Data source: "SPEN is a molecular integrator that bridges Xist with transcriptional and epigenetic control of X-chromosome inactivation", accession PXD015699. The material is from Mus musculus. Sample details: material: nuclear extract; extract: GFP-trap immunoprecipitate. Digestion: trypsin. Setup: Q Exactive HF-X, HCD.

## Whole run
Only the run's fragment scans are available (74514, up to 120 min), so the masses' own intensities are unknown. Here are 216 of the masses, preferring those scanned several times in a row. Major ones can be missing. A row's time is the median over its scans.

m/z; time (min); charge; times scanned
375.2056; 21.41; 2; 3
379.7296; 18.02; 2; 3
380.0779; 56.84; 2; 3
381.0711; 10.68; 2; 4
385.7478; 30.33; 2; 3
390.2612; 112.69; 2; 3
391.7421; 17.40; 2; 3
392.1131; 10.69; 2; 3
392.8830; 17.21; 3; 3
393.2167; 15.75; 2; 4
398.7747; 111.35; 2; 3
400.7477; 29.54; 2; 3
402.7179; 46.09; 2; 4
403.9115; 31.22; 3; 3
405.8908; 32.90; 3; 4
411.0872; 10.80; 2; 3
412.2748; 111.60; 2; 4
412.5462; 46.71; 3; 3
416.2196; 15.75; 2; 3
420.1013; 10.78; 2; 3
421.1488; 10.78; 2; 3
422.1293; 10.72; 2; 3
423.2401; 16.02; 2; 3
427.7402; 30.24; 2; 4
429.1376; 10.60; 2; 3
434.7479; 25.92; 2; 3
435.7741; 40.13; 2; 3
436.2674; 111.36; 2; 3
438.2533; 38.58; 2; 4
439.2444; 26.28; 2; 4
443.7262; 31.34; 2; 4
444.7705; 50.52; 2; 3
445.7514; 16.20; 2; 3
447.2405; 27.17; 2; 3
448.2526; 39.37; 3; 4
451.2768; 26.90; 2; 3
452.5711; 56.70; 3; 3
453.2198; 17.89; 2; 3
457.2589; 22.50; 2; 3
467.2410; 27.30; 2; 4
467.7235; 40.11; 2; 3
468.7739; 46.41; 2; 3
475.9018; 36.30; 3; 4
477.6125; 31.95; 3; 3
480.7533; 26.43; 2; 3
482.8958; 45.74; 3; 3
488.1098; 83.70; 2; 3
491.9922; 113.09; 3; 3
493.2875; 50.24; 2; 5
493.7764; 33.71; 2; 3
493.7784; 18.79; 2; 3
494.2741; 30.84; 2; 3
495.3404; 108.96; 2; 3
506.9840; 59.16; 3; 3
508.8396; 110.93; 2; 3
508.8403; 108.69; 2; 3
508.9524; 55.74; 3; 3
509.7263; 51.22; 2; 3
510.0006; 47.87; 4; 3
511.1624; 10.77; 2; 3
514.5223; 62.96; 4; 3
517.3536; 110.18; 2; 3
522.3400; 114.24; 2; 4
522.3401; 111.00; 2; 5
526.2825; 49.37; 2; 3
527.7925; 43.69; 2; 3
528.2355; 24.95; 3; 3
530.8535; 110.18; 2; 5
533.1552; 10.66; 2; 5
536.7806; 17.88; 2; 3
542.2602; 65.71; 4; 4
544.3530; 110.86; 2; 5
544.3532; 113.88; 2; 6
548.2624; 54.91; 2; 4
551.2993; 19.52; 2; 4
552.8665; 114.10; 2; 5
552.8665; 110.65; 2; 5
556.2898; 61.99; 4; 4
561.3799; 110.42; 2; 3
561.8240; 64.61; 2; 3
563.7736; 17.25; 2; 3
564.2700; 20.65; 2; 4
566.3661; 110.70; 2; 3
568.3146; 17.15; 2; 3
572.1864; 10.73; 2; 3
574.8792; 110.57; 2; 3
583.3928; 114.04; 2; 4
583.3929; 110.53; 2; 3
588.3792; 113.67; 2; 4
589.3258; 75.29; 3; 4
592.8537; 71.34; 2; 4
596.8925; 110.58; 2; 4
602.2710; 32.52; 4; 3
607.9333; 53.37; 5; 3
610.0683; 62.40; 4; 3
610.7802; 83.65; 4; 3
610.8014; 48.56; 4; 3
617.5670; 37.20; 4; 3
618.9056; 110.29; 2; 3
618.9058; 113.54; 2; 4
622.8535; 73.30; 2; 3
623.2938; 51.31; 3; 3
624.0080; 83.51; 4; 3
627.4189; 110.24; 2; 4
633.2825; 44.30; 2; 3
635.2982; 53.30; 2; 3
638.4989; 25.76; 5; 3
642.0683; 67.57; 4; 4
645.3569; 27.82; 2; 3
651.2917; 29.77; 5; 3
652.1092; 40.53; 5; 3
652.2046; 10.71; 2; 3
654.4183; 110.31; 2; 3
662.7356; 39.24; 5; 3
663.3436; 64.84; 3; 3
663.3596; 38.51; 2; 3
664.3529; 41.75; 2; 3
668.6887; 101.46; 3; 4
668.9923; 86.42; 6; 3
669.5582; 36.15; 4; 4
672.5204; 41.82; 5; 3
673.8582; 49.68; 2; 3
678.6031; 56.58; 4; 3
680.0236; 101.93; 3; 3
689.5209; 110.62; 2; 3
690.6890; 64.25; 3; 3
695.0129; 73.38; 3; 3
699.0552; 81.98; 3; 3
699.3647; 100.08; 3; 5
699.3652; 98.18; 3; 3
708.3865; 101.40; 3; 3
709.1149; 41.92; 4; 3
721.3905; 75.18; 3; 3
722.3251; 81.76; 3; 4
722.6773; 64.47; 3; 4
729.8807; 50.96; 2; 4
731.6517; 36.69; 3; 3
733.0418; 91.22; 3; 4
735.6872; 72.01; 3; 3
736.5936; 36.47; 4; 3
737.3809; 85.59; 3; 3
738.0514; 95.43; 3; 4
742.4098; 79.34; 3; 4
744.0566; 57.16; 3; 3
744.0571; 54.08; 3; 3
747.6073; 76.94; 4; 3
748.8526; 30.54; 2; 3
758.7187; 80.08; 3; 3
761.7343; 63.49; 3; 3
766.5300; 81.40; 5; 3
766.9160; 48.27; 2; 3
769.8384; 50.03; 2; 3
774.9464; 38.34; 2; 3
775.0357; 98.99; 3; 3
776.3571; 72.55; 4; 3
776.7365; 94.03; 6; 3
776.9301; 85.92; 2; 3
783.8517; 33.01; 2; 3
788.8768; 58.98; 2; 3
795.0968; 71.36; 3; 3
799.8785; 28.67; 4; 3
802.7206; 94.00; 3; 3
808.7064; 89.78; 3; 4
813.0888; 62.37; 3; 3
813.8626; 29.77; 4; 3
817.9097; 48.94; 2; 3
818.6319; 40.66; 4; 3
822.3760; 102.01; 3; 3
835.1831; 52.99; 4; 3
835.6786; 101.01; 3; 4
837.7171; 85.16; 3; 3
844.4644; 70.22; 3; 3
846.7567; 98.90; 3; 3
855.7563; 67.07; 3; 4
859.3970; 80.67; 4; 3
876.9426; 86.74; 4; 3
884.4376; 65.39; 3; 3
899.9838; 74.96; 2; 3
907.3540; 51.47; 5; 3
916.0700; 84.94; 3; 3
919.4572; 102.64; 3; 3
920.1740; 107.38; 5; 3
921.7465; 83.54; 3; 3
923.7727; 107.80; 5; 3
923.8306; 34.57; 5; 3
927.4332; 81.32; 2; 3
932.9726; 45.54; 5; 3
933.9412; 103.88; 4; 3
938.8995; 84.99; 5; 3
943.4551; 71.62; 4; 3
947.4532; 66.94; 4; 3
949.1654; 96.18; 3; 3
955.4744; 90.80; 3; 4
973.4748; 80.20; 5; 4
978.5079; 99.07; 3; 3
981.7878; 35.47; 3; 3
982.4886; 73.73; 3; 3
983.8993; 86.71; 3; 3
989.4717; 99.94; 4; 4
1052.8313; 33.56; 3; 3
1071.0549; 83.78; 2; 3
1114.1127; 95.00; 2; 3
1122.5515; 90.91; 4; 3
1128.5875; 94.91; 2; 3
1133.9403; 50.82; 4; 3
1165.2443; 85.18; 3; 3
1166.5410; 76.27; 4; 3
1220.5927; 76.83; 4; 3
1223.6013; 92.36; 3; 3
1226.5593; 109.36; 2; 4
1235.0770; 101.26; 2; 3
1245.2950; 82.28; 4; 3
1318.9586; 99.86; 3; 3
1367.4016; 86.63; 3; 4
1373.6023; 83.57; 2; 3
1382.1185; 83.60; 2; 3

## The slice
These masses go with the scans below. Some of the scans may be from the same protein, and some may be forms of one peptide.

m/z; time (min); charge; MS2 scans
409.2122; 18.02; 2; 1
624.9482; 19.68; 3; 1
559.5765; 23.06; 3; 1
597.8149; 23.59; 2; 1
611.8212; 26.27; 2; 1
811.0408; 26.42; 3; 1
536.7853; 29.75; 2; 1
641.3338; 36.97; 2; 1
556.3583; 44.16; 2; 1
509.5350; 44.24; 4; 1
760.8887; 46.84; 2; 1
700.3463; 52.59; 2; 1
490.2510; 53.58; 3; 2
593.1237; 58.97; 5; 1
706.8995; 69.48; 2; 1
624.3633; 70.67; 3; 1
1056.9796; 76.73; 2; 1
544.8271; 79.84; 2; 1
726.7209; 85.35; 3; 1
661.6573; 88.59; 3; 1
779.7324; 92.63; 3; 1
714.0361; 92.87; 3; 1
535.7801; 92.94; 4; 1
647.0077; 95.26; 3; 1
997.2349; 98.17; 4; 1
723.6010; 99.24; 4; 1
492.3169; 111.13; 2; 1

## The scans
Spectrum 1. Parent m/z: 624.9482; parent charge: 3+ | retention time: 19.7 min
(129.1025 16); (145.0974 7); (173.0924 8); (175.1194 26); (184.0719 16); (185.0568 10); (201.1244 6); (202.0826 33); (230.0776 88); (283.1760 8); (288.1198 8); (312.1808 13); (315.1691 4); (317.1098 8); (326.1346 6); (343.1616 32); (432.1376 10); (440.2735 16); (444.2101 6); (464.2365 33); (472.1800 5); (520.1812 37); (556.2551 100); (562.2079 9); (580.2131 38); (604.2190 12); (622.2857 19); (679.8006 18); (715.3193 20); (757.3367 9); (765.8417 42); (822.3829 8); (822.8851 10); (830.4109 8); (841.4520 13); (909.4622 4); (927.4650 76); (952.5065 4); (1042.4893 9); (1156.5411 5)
Match: NDITADSNDPSSTDKHR
Probability: 0.99
Peak annotations:
- 175.1194: y1
- 312.1808: y2
- 440.2735: y3
- 830.4109: y7
- 927.4650: y8
- 464.2365: y8^2+
- 1042.4893: y9
- 1156.5411: y10
- 622.2857: y11^2+
- 679.8006: y12^2+
- 715.3193: y13^2+
- 765.8417: y14^2+
- 822.3829: y15^2+
- 230.0776: b2
- 343.1616: b3
- 444.2101: b4
- 909.4622: y8-H2O
- 757.3367: y14-NH3^2+
- 326.1346: b3-NH3
- 202.0826: a2
- 315.1691: a3
- 145.0974: internal-TA-CO
- 173.0924: internal-TA
- 288.1198: internal-TAD
- 317.1098: internal-DSN
- 432.1376: internal-DSND
- 822.8851: y15^2+ isotope

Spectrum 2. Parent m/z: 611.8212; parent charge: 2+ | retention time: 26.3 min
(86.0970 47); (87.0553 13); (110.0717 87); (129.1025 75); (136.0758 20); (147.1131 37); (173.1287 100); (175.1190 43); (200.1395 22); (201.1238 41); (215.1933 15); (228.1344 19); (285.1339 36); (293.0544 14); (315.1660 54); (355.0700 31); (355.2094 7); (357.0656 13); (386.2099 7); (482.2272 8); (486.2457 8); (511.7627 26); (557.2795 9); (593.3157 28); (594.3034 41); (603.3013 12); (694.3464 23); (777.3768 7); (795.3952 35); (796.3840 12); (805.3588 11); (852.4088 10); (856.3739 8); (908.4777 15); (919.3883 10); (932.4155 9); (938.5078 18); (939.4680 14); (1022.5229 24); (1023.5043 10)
Match: SINITHAMAHK
Probability: 0.99
Peak annotations:
- 147.1131: y1
- 355.2094: y3
- 486.2457: y4
- 694.3464: y6
- 795.3952: y7
- 908.4777: y8
- 1022.5229: y9
- 511.7627: y9^2+
- 201.1238: b2
- 315.1660: b3
- 939.4680: b9
- 129.1025: y1-H2O
- 777.3768: y7-H2O
- 173.1287: a2
- 200.1395: internal-IN-CO
- 228.1344: internal-IN
- 86.0970: imm. L/I
- 87.0553: imm. N
- 110.0717: imm. H

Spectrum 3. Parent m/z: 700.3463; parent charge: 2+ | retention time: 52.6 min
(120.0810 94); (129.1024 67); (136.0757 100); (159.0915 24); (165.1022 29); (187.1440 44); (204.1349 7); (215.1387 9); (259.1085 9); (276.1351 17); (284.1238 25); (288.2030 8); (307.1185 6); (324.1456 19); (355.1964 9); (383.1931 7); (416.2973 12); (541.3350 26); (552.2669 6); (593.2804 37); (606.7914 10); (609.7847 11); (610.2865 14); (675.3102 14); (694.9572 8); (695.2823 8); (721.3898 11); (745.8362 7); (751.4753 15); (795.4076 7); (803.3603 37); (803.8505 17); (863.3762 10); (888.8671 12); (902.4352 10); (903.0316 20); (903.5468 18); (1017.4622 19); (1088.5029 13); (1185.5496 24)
Match: TLPADVQSYYSR
Probability: 0.99
Peak annotations:
- 675.3102: y5
- 803.3603: y6
- 902.4352: y7
- 1017.4622: y8
- 1088.5029: y9
- 1185.5496: y10
- 593.2804: y10^2+
- 215.1387: b2
- 187.1440: a2
- 284.1238: internal-PAD
- 383.1931: internal-PADV
- 136.0757: imm. Y

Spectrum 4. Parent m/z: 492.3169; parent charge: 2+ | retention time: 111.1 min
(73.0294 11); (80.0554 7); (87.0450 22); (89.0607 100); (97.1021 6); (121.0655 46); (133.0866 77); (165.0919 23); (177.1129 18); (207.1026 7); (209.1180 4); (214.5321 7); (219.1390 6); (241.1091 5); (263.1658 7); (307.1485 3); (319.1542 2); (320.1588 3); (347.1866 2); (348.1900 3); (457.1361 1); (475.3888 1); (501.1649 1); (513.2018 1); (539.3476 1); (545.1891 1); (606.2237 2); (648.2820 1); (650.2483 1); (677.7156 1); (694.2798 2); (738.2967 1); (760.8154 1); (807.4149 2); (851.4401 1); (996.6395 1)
Match: none found

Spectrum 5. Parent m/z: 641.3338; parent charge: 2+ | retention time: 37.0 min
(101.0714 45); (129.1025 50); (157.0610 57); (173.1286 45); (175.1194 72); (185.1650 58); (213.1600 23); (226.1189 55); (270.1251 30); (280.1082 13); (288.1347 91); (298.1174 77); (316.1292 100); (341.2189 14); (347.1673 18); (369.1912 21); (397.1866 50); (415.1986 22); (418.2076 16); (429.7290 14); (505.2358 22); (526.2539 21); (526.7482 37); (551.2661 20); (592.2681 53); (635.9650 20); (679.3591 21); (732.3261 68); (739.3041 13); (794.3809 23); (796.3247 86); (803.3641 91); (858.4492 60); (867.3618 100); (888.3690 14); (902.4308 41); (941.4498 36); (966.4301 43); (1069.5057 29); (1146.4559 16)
Match: LVQFDTSMKGR
Probability: 0.99
Peak annotations:
- 175.1194: y1
- 679.3591: y6
- 794.3809: y7
- 941.4498: y8
- 1069.5057: y9
- 213.1600: b2
- 341.2189: b3
- 526.2539: y9-H2O^2+
- 526.7482: y9-NH3^2+
- 185.1650: a2
- 101.0714: imm. Q

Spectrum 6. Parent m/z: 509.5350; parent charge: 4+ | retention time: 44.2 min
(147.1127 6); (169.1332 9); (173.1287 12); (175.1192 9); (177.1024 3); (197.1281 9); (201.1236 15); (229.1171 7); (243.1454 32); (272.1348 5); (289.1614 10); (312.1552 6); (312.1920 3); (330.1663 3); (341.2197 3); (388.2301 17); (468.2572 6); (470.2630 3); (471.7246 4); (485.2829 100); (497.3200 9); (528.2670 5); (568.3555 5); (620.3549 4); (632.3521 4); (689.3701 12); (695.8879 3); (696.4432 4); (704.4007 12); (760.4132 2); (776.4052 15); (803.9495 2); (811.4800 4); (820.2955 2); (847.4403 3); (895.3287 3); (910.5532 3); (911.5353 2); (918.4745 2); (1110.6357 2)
Match: VETVAQPAESLVDKAPKPR
Probability: 0.99
Peak annotations:
- 175.1192: y1
- 497.3200: y4
- 568.3555: y5
- 811.4800: y7
- 910.5532: y8
- 620.3549: y11^2+
- 704.4007: y13^2+
- 803.9495: y15^2+
- 229.1171: b2
- 330.1663: b3
- 695.8879: y13-NH3^2+
- 312.1552: b3-H2O
- 201.1236: a2

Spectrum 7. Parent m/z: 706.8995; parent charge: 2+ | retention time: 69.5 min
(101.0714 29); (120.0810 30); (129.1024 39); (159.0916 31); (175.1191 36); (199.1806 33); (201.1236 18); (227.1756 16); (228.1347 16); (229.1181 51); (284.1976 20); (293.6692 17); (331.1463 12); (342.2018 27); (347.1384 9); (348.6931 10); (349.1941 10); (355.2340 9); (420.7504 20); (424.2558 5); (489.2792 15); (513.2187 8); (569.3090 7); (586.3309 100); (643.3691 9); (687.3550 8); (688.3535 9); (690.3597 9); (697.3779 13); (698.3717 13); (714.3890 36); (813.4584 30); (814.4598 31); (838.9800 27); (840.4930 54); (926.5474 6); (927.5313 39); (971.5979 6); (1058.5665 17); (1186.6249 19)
Match: LLGAMSPPSLGTLR
Probability: 0.90
Peak annotations:
- 175.1191: y1
- 840.4930: y8
- 420.7504: y8^2+
- 927.5313: y9
- 1058.5665: y10
- 1186.6249: y12
- 227.1756: b2
- 284.1976: b3
- 355.2340: b4
- 199.1806: a2
- 347.1384: internal-GAMS

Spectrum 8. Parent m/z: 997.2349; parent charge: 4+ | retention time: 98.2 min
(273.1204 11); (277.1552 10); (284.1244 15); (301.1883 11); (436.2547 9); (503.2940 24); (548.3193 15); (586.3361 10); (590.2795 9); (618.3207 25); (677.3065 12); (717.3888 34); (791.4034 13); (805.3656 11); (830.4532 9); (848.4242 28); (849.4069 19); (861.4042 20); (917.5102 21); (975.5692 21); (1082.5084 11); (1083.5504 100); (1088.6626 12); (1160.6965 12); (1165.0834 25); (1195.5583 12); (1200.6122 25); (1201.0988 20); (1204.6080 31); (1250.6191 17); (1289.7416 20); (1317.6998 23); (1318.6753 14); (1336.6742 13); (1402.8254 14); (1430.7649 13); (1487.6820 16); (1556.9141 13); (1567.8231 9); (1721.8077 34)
Match: LYPSESYLQNYEVAYPDCSPVHLISEASLVDLNTR
Probability: 0.90
Peak annotations:
- 503.2940: y4
- 618.3207: y5
- 717.3888: y6
- 917.5102: y8
- 1204.6080: y11
- 1317.6998: y12
- 1430.7649: y13
- 1567.8231: y14
- 1083.5504: y20^2+
- 1165.0834: y21^2+
- 1200.6122: y22^2+
- 277.1552: b2
- 590.2795: b5
- 677.3065: b6
- 1195.5583: b10
- 1487.6820: b12

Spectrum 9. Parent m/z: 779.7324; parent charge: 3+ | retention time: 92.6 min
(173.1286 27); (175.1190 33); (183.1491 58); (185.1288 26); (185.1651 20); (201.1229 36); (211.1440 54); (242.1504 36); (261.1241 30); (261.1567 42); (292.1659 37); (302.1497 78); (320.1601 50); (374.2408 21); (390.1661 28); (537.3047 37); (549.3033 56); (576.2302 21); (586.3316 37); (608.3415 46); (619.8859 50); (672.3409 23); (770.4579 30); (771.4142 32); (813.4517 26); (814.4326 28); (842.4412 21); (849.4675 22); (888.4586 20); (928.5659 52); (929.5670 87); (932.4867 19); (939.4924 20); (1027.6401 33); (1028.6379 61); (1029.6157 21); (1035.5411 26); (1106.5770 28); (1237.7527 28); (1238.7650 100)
Match: ALGVDCLVAPYEADAQLAYLNK
Probability: 0.99
Peak annotations:
- 261.1567: y2
- 374.2408: y3
- 537.3047: y4
- 608.3415: y5
- 1035.5411: y9
- 1106.5770: y10
- 185.1288: b2
- 242.1504: b3
- 672.3409: b7
- 771.4142: b8
- 842.4412: b9
- 939.4924: b10
- 390.1661: internal-PYE
- 576.2302: internal-PYEAD

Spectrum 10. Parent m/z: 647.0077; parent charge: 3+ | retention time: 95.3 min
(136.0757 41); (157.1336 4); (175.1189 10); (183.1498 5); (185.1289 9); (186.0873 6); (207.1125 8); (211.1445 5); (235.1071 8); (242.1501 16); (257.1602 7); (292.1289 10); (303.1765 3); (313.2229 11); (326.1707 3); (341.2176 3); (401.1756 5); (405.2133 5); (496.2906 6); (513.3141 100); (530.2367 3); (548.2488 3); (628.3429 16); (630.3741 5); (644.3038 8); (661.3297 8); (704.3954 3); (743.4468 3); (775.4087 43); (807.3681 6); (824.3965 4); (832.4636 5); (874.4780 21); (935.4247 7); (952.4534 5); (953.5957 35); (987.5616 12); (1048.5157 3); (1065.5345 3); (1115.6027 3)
Match: ANNTFLYQLVFDPIQR
Probability: 0.99
Peak annotations:
- 175.1189: y1
- 303.1765: y2
- 513.3141: y4
- 257.1602: y4^2+
- 628.3429: y5
- 775.4087: y6
- 874.4780: y7
- 987.5616: y8
- 186.0873: b2
- 401.1756: b4
- 548.2488: b5
- 661.3297: b6
- 824.3965: b7
- 952.4534: b8
- 1065.5345: b9
- 496.2906: y4-NH3
- 530.2367: b5-H2O
- 644.3038: b6-NH3
- 807.3681: b7-NH3
- 935.4247: b8-NH3
- 1048.5157: b9-NH3
- 183.1498: internal-PI-CO
- 211.1445: internal-PI
- 292.1289: internal-YQ
- 326.1707: internal-DPI
- 405.2133: internal-LYQ
- 136.0757: imm. Y
Probably mixed in: LAGVPLIGWVLR (2+), giving b2 185.1289, b3 242.1501, b4 341.2176, y5 630.3741, y8 953.5957

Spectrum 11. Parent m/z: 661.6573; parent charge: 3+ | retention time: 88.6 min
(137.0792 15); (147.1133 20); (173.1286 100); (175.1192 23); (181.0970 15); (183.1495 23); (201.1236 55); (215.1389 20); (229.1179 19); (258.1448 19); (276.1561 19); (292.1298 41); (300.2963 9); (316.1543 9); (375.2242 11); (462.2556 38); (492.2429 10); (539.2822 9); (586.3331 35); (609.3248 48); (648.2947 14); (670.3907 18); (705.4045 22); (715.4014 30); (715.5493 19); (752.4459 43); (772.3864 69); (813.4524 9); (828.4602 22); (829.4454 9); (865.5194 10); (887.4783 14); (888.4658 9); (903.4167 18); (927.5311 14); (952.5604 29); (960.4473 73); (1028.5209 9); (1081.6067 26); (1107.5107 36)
Match: SIYQSSPLFGMYFSVEK
Probability: 0.99
Peak annotations:
- 147.1133: y1
- 276.1561: y2
- 375.2242: y3
- 462.2556: y4
- 609.3248: y5
- 772.3864: y6
- 903.4167: y7
- 960.4473: y8
- 1107.5107: y9
- 201.1236: b2
- 492.2429: b4
- 258.1448: y2-H2O
- 648.2947: b6-H2O
- 173.1286: a2
- 229.1179: internal-VE
- 292.1298: internal-YQ

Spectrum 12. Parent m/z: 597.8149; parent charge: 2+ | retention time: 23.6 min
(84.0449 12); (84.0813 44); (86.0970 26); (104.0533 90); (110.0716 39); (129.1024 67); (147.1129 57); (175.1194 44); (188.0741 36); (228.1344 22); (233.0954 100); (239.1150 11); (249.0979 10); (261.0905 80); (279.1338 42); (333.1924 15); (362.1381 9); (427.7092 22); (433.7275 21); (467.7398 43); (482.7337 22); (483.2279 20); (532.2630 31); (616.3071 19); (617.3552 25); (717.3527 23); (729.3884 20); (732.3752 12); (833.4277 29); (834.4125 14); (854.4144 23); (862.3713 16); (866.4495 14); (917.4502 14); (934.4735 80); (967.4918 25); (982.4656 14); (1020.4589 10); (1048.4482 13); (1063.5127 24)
Match: VQTHLENPTR
Probability: 0.99
Peak annotations:
- 175.1194: y1
- 616.3071: y5
- 729.3884: y6
- 866.4495: y7
- 433.7275: y7^2+
- 967.4918: y8
- 228.1344: b2
- 84.0449: imm. E-H2O
- 86.0970: imm. L/I
- 110.0716: imm. H
Probably mixed in: METTDRQWK (2+), giving y1 147.1129, b2 261.0905, y2 333.1924, b3 362.1381, y4 617.3552, y5 732.3752, y6 833.4277, b7 862.3713, y7 934.4735, b8 1048.4482, y8 1063.5127

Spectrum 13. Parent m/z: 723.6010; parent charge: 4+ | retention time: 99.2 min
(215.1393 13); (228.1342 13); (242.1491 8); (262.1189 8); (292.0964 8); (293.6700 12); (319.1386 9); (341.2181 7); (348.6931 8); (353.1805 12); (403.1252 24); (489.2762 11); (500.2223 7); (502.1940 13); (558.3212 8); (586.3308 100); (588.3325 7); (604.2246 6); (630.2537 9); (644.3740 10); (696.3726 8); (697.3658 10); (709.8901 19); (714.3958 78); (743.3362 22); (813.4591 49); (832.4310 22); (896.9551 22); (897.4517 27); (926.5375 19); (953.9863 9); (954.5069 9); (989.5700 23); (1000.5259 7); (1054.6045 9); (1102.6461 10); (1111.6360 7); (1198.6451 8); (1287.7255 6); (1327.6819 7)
Match: ELQENQDEIENMMNAIFKGVFVHR
Probability: 0.90
Peak annotations:
- 558.3212: y4
- 714.3958: y6
- 989.5700: y8
- 1102.6461: y9
- 1287.7255: y11
- 644.3740: y11^2+
- 709.8901: y12^2+
- 832.4310: y14^2+
- 896.9551: y15^2+
- 697.3658: y6-NH3
- 353.1805: b3-H2O
- 215.1393: a2
- 897.4517: y15^2+ isotope

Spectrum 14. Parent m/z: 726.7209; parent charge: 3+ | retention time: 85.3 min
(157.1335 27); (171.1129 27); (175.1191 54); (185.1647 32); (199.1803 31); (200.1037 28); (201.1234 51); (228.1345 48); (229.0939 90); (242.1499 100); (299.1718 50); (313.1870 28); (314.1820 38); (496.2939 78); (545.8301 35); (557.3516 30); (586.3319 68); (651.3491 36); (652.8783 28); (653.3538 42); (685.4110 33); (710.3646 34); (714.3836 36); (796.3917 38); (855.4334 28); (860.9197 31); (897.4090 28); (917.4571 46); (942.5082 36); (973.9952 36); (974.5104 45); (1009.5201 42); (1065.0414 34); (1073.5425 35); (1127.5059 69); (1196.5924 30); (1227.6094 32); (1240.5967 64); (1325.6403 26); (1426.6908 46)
Match: AGIVQAVITEDSDLLAFGCKK
Probability: 0.90
Peak annotations:
- 653.3538: y6
- 1196.5924: y11
- 1325.6403: y12
- 1426.6908: y13
- 855.4334: y16^2+
- 242.1499: b3
Probably mixed in: GGNIGDGGGAADRVINQILTEMDGMSTKK (4+), giving b3 229.0939, y6 651.3491, y10 1127.5059, y11 1240.5967

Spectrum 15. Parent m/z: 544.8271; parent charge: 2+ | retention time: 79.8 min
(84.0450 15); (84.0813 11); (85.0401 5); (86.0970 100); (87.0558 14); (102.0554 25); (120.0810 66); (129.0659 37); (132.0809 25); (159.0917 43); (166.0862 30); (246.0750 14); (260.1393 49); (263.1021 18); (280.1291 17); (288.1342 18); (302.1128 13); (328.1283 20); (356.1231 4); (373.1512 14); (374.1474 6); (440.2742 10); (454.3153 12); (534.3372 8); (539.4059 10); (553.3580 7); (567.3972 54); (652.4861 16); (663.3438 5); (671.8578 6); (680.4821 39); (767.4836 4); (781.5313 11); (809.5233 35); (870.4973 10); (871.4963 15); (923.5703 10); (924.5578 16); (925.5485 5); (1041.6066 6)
Match: RILALLENF
Probability: 0.99
Peak annotations:
- 166.0862: y1
- 280.1291: y2
- 454.3153: b4
- 567.3972: b5
- 680.4821: b6
- 809.5233: b7
- 923.5703: b8
- 263.1021: y2-NH3
- 539.4059: a5
- 652.4861: a6
- 781.5313: a7
- 84.0450: imm. E-H2O
- 86.0970: imm. L/I
- 87.0558: imm. N
- 102.0554: imm. E
- 120.0810: imm. F
Probably mixed in: TWWDAVCTLIHRK (3+), giving b2 288.1342, y3 440.2742, y4 553.3580, y6 767.4836, y7 870.4973

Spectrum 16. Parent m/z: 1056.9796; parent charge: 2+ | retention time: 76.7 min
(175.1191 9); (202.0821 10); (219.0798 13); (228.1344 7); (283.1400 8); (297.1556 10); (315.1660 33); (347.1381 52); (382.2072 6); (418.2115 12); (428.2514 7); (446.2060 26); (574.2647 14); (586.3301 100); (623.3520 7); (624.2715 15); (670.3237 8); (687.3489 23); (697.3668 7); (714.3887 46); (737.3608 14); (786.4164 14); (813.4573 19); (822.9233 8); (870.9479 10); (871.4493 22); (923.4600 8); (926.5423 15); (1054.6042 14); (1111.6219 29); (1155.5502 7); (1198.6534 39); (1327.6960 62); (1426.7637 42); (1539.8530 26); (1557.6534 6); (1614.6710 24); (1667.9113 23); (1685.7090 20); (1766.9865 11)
Match: NSLLAGGDDDTMSVISGMSSR
Probability: 0.99
Peak annotations:
- 175.1191: y1
- 624.2715: y6
- 737.3608: y7
- 923.4600: y9
- 1155.5502: y11
- 1557.6534: y15
- 1614.6710: y16
- 1685.7090: y17
- 202.0821: b2
- 315.1660: b3
- 428.2514: b4
- 297.1556: b3-H2O

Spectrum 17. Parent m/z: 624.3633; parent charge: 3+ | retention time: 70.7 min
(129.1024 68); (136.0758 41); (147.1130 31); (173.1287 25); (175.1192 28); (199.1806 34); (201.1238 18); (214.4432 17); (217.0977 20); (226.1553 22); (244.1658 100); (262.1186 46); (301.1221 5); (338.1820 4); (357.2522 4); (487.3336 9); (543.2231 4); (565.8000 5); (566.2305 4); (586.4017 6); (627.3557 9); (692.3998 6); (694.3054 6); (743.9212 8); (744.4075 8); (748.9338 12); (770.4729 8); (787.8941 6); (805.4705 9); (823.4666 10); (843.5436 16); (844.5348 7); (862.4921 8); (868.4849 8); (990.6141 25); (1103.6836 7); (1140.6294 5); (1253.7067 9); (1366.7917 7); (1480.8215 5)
Match: FNINDRIKELGTLIPK
Probability: 0.90
Peak annotations:
- 147.1130: y1
- 244.1658: y2
- 357.2522: y3
- 748.9338: y13^2+
- 805.4705: y14^2+
- 862.4921: y15^2+
- 262.1186: b2
- 565.8000: b9^2+
- 129.1024: y1-H2O
- 226.1553: y2-H2O

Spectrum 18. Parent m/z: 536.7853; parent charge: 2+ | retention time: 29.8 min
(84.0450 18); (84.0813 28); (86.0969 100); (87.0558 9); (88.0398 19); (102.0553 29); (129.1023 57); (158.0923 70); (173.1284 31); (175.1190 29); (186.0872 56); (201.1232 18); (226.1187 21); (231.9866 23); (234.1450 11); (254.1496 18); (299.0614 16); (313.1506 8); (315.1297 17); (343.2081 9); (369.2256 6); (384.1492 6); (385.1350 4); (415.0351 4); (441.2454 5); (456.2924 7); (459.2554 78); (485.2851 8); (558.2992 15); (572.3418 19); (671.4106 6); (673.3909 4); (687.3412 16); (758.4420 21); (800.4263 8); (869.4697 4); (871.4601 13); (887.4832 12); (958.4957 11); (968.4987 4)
Match: NAESVLPQSK
Probability: 0.99
Peak annotations:
- 234.1450: y2
- 459.2554: y4
- 572.3418: y5
- 671.4106: y6
- 758.4420: y7
- 887.4832: y8
- 186.0872: b2
- 315.1297: b3
- 129.1023: y1-H2O
- 441.2454: y4-H2O
- 869.4697: y8-H2O
- 384.1492: b4-H2O
- 385.1350: b4-NH3
- 87.0558: a1
- 158.0923: a2
- 226.1187: internal-PQ
- 313.1506: internal-PQS
- 84.0450: imm. E-H2O
- 84.0813: imm. K-NH3
- 86.0969: imm. L/I
- 102.0553: imm. E

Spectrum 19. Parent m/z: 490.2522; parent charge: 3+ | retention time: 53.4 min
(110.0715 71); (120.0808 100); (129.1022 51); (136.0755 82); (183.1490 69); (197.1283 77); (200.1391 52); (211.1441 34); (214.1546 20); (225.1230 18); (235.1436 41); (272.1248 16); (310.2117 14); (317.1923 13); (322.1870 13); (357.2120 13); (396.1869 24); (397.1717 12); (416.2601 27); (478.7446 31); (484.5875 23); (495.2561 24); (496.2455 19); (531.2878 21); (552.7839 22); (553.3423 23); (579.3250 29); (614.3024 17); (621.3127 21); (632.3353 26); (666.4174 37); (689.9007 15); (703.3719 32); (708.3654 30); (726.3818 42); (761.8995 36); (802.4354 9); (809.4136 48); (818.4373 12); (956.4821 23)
Match: QLGDVFTEEKFR
Probability: 0.99
Peak annotations:
- 322.1870: y2
- 579.3250: y4
- 708.3654: y5
- 809.4136: y6
- 956.4821: y7
- 478.7446: y7^2+
- 614.3024: y10^2+
- 225.1230: b2-NH3
- 396.1869: b4-H2O
- 397.1717: b4-NH3
- 495.2561: b5-H2O
- 214.1546: a2
- 272.1248: internal-GDV
- 120.0808: imm. F
Probably mixed in: KDIPVLVATDVAAR (3+), giving y3 317.1923, b3 357.2120, y4 416.2601, y5 531.2878, y6 632.3353, b6 666.4174, y7 703.3719, y8 802.4354

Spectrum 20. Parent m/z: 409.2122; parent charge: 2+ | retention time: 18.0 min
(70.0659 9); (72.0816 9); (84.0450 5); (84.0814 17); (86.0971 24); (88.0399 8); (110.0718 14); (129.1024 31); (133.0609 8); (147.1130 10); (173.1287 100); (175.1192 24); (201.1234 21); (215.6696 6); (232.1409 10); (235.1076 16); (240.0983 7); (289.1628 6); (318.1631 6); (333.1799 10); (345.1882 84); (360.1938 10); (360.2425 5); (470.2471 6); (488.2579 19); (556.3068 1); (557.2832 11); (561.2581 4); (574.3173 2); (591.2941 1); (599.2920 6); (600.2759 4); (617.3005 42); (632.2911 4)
Match: SLEQANR
Probability: 0.99
Peak annotations:
- 175.1192: y1
- 289.1628: y2
- 488.2579: y4
- 617.3005: y5
- 201.1234: b2
- 470.2471: y4-H2O
- 599.2920: y5-H2O
- 600.2759: y5-NH3
- 173.1287: a2
- 84.0450: imm. E-H2O
- 86.0971: imm. L/I

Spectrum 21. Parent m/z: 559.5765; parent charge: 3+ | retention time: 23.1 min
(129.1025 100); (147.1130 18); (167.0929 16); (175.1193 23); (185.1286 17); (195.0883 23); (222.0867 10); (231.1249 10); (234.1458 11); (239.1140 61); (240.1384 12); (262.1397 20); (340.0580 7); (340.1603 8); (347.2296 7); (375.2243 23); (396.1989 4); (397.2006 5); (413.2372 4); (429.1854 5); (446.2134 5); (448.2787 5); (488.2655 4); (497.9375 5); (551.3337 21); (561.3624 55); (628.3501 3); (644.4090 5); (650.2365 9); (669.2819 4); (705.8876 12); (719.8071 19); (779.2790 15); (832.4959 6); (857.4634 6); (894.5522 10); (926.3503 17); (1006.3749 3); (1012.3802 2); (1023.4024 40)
Match: THTGEKPYACSHCDK
Probability: 0.90
Peak annotations:
- 147.1130: y1
- 262.1397: y2
- 926.3503: y8
- 1023.4024: y9
- 669.2819: y12^2+
- 719.8071: y13^2+
- 239.1140: b2
- 340.1603: b3
- 129.1025: y1-H2O
- 1006.3749: y9-NH3

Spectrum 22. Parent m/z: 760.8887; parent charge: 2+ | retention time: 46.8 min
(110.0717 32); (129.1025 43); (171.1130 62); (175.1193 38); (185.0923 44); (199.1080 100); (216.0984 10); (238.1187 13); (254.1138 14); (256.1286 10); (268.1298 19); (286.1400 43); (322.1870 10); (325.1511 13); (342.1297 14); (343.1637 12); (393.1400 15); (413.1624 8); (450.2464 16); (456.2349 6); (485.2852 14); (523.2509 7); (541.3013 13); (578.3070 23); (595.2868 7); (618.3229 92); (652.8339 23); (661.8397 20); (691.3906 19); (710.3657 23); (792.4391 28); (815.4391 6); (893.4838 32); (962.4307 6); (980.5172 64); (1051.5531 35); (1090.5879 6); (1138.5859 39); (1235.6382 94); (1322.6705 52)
Match: TPSPSASTTLQQFR
Probability: 0.99
Peak annotations:
- 175.1193: y1
- 322.1870: y2
- 450.2464: y3
- 578.3070: y4
- 691.3906: y5
- 792.4391: y6
- 893.4838: y7
- 980.5172: y8
- 1051.5531: y9
- 1138.5859: y10
- 1235.6382: y11
- 618.3229: y11^2+
- 1322.6705: y12
- 661.8397: y12^2+
- 710.3657: y13^2+
- 199.1080: b2
- 286.1400: b3
- 652.8339: y12-H2O^2+
- 268.1298: b3-H2O
- 523.2509: b6-H2O
- 171.1130: a2
- 185.0923: internal-PS
- 238.1187: internal-PSA-H2O
- 256.1286: internal-PSA
- 343.1637: internal-SPSA

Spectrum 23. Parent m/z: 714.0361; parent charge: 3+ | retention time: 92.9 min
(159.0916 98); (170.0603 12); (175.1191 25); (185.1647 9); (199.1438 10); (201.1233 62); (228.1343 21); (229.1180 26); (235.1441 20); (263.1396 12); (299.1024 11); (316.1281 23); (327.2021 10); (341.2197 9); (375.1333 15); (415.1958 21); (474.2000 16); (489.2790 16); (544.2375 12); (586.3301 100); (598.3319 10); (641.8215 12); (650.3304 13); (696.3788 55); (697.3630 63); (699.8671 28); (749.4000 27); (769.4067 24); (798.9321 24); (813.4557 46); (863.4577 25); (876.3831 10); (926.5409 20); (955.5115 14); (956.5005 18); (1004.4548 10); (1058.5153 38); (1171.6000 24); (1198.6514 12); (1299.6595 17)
Match: DLWEVVVQICSVSNQHKR
Probability: 0.99
Peak annotations:
- 175.1191: y1
- 769.4067: y6
- 955.5115: y8
- 1058.5153: y9
- 1171.6000: y10
- 1299.6595: y11
- 650.3304: y11^2+
- 699.8671: y12^2+
- 749.4000: y13^2+
- 798.9321: y14^2+
- 863.4577: y15^2+
- 956.5005: y16^2+
- 229.1180: b2
- 415.1958: b3
- 544.2375: b4
- 641.8215: y11-NH3^2+
- 201.1233: a2
- 199.1438: internal-VV
- 228.1343: internal-VQ
- 316.1281: internal-WE
- 327.2021: internal-VVQ
- 341.2197: internal-VQI
- 159.0916: imm. W

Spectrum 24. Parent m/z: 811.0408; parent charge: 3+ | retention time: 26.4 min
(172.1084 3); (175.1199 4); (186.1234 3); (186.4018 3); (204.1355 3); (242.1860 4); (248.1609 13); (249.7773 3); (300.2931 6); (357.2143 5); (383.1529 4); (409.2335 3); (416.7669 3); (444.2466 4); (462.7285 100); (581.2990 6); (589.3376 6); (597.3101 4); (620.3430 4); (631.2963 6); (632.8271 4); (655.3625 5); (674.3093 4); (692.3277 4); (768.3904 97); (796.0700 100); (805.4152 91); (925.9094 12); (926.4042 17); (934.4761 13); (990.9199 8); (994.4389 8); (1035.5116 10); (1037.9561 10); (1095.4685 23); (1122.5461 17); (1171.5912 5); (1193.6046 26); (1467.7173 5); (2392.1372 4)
Match: LKDSHWEENRNENSGNSWTK
Probability: 0.90
Peak annotations:
- 248.1609: y2
- 925.9094: y15^2+
- 994.4389: y16^2+
- 1037.9561: y17^2+
- 1095.4685: y18^2+
- 242.1860: b2
- 357.2143: b3
- 444.2466: b4
- 990.9199: b17-NH3^2+
- 926.4042: y15^2+ isotope

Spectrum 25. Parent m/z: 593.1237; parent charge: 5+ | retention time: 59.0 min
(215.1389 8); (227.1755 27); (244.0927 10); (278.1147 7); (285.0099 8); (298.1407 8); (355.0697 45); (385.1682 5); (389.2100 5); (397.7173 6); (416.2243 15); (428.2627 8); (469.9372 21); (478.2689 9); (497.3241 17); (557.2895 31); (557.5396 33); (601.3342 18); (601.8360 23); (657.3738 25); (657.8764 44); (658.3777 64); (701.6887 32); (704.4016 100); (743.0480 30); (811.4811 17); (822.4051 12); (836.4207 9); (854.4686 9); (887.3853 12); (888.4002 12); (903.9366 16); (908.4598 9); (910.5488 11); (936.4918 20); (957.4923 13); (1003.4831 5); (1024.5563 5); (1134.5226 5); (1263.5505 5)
Compared with scan 6, this peptide measures about 926.47 Da heavier. The peaks in common include that scan's y4, y7, y8 and y13^2+.
Match: LSSDPAVEKVETVAQPAESLVDKAPKPR
Probability: 0.60
Peak annotations:
- 497.3241: y4
- 811.4811: y7
- 910.5488: y8
- 704.4016: y13^2+
- 469.9372: y13^3+
- 385.1682: b4-H2O
- 298.1407: internal-PAE

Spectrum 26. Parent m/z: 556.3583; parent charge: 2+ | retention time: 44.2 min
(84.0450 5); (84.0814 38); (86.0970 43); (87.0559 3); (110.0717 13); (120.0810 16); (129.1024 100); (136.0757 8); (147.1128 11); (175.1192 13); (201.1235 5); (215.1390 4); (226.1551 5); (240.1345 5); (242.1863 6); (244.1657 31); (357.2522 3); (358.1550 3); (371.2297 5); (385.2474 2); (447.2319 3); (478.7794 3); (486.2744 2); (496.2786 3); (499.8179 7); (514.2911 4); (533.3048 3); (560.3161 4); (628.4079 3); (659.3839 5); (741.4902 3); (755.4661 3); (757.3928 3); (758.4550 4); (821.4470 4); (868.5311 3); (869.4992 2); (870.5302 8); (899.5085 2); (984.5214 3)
Compared with scan 17, the neutral mass is about 759.37 Da lighter. The peaks in common include scan 17's y1, y2 and y3.
Match: IKELGTLIPK
Probability: 0.99
Peak annotations:
- 147.1128: y1
- 244.1657: y2
- 357.2522: y3
- 628.4079: y6
- 741.4902: y7
- 870.5302: y8
- 499.8179: y9^2+
- 242.1863: b2
- 371.2297: b3
- 755.4661: b7
- 129.1024: y1-H2O
- 226.1551: y2-H2O
- 385.2474: internal-LGTL
- 84.0450: imm. E-H2O
- 84.0814: imm. K-NH3
- 86.0970: imm. L/I

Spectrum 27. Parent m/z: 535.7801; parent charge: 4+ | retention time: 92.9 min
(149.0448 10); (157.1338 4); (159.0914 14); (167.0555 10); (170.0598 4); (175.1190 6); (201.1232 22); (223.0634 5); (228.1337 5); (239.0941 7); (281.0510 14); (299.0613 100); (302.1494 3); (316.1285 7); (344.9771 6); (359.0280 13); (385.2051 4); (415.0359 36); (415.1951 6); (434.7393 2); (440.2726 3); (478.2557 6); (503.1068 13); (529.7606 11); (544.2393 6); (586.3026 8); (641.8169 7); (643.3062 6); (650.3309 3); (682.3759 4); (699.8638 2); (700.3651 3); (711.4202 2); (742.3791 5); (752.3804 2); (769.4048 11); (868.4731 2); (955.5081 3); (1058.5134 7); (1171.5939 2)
The same neutral mass as scan 23, in a different charge state and at about the same time. Shared peaks include scan 23's b4, y1, y6, y8, y9, y10, y11^2+ and y12^2+.
Match: DLWEVVVQICSVSNQHKR
Probability: 0.99
Peak annotations:
- 175.1190: y1
- 440.2726: y3
- 682.3759: y5
- 769.4048: y6
- 385.2051: y6^2+
- 868.4731: y7
- 434.7393: y7^2+
- 955.5081: y8
- 478.2557: y8^2+
- 1058.5134: y9
- 529.7606: y9^2+
- 1171.5939: y10
- 586.3026: y10^2+
- 650.3309: y11^2+
- 699.8638: y12^2+
- 415.1951: b3
- 544.2393: b4
- 643.3062: b5
- 742.3791: b6
- 752.3804: y6-NH3
- 641.8169: y11-NH3^2+
- 201.1232: a2
- 159.0914: imm. W
- 700.3651: y12^2+ isotope

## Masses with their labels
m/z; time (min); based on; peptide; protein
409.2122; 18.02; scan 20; SLEQANR; Tfe3
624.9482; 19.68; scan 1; NDITADSNDPSSTDKHR; Scaf11
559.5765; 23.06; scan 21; THTGEKPYACSHCDK; Ctcf
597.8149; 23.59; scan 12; VQTHLENPTR; Tfe3
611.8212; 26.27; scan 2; SINITHAMAHK; Exo1
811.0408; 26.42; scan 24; LKDSHWEENRNENSGNSWTK; Scaf11
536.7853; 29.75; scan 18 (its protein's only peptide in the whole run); NAESVLPQSK; Kif23 (rests on one peptide)
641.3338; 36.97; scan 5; LVQFDTSMKGR; Mtarc2
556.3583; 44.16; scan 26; IKELGTLIPK; Tfe3 (or a close relative)
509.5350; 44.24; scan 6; VETVAQPAESLVDKAPKPR; Scaf11
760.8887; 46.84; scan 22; TPSPSASTTLQQFR; Exo1
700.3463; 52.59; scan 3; TLPADVQSYYSR; Scaf11
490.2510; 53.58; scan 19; QLGDVFTEEKFR; Exo1
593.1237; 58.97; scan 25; LSSDPAVEKVETVAQPAESLVDKAPKPR (uncertain); Scaf11, if the peptide is right
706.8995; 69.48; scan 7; LLGAMSPPSLGTLR; Exo1
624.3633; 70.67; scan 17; FNINDRIKELGTLIPK; Tfe3 (or a close relative)
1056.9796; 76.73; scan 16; NSLLAGGDDDTMSVISGMSSR; Stag2
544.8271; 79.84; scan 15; RILALLENF; Ctnnbl1
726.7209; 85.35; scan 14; AGIVQAVITEDSDLLAFGCKK; Exo1
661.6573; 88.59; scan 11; SIYQSSPLFGMYFSVEK; Mtarc2
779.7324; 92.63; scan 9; ALGVDCLVAPYEADAQLAYLNK; Exo1
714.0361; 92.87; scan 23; DLWEVVVQICSVSNQHKR; Ints8
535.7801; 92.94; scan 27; DLWEVVVQICSVSNQHKR; Ints8
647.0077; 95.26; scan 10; ANNTFLYQLVFDPIQR; Exo1
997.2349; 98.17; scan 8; LYPSESYLQNYEVAYPDCSPVHLISEASLVDLNTR; Mtarc2
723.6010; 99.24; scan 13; ELQENQDEIENMMNAIFKGVFVHR; Stag2
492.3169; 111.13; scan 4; unassigned; -

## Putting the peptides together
- Scans 1, 3, 6 and 24: 4 peptides of SR-related CTD-associated factor 11 (Scaf11, E9PZM7). These scans cover residues 795-813, 1026-1042, 1067-1086 and 1170-1181 of its 1456 residues. Scan 25 may belong here too.
- Scans 2, 7, 9, 10, 14, 19 and 22: 7 peptides of Exonuclease 1 (Exo1, Q9QZ11). These scans cover residues 122-132, 139-181, 205-216, 278-293, 584-597 and 612-625 of its 837 residues.
- Scans 5, 8 and 11: 3 peptides of Mitochondrial amidoxime reducing component 2 (Mtarc2, Q922Q1). These scans cover residues 179-189, 194-228 and 307-323 of its 338 residues.
- Scans 12, 17, 20 and 26: 4 peptides of Transcription factor E3 (Tfe3, Q64092). These scans cover residues 178-187, 359-374 and 414-420 of its 572 residues. 2 of the peptides could also come from a close relative.
- Scans 13 and 16: 2 peptides of Cohesin subunit SA-2 (Stag2, O35638). These scans cover residues 273-296 and 1046-1066 of its 1231 residues.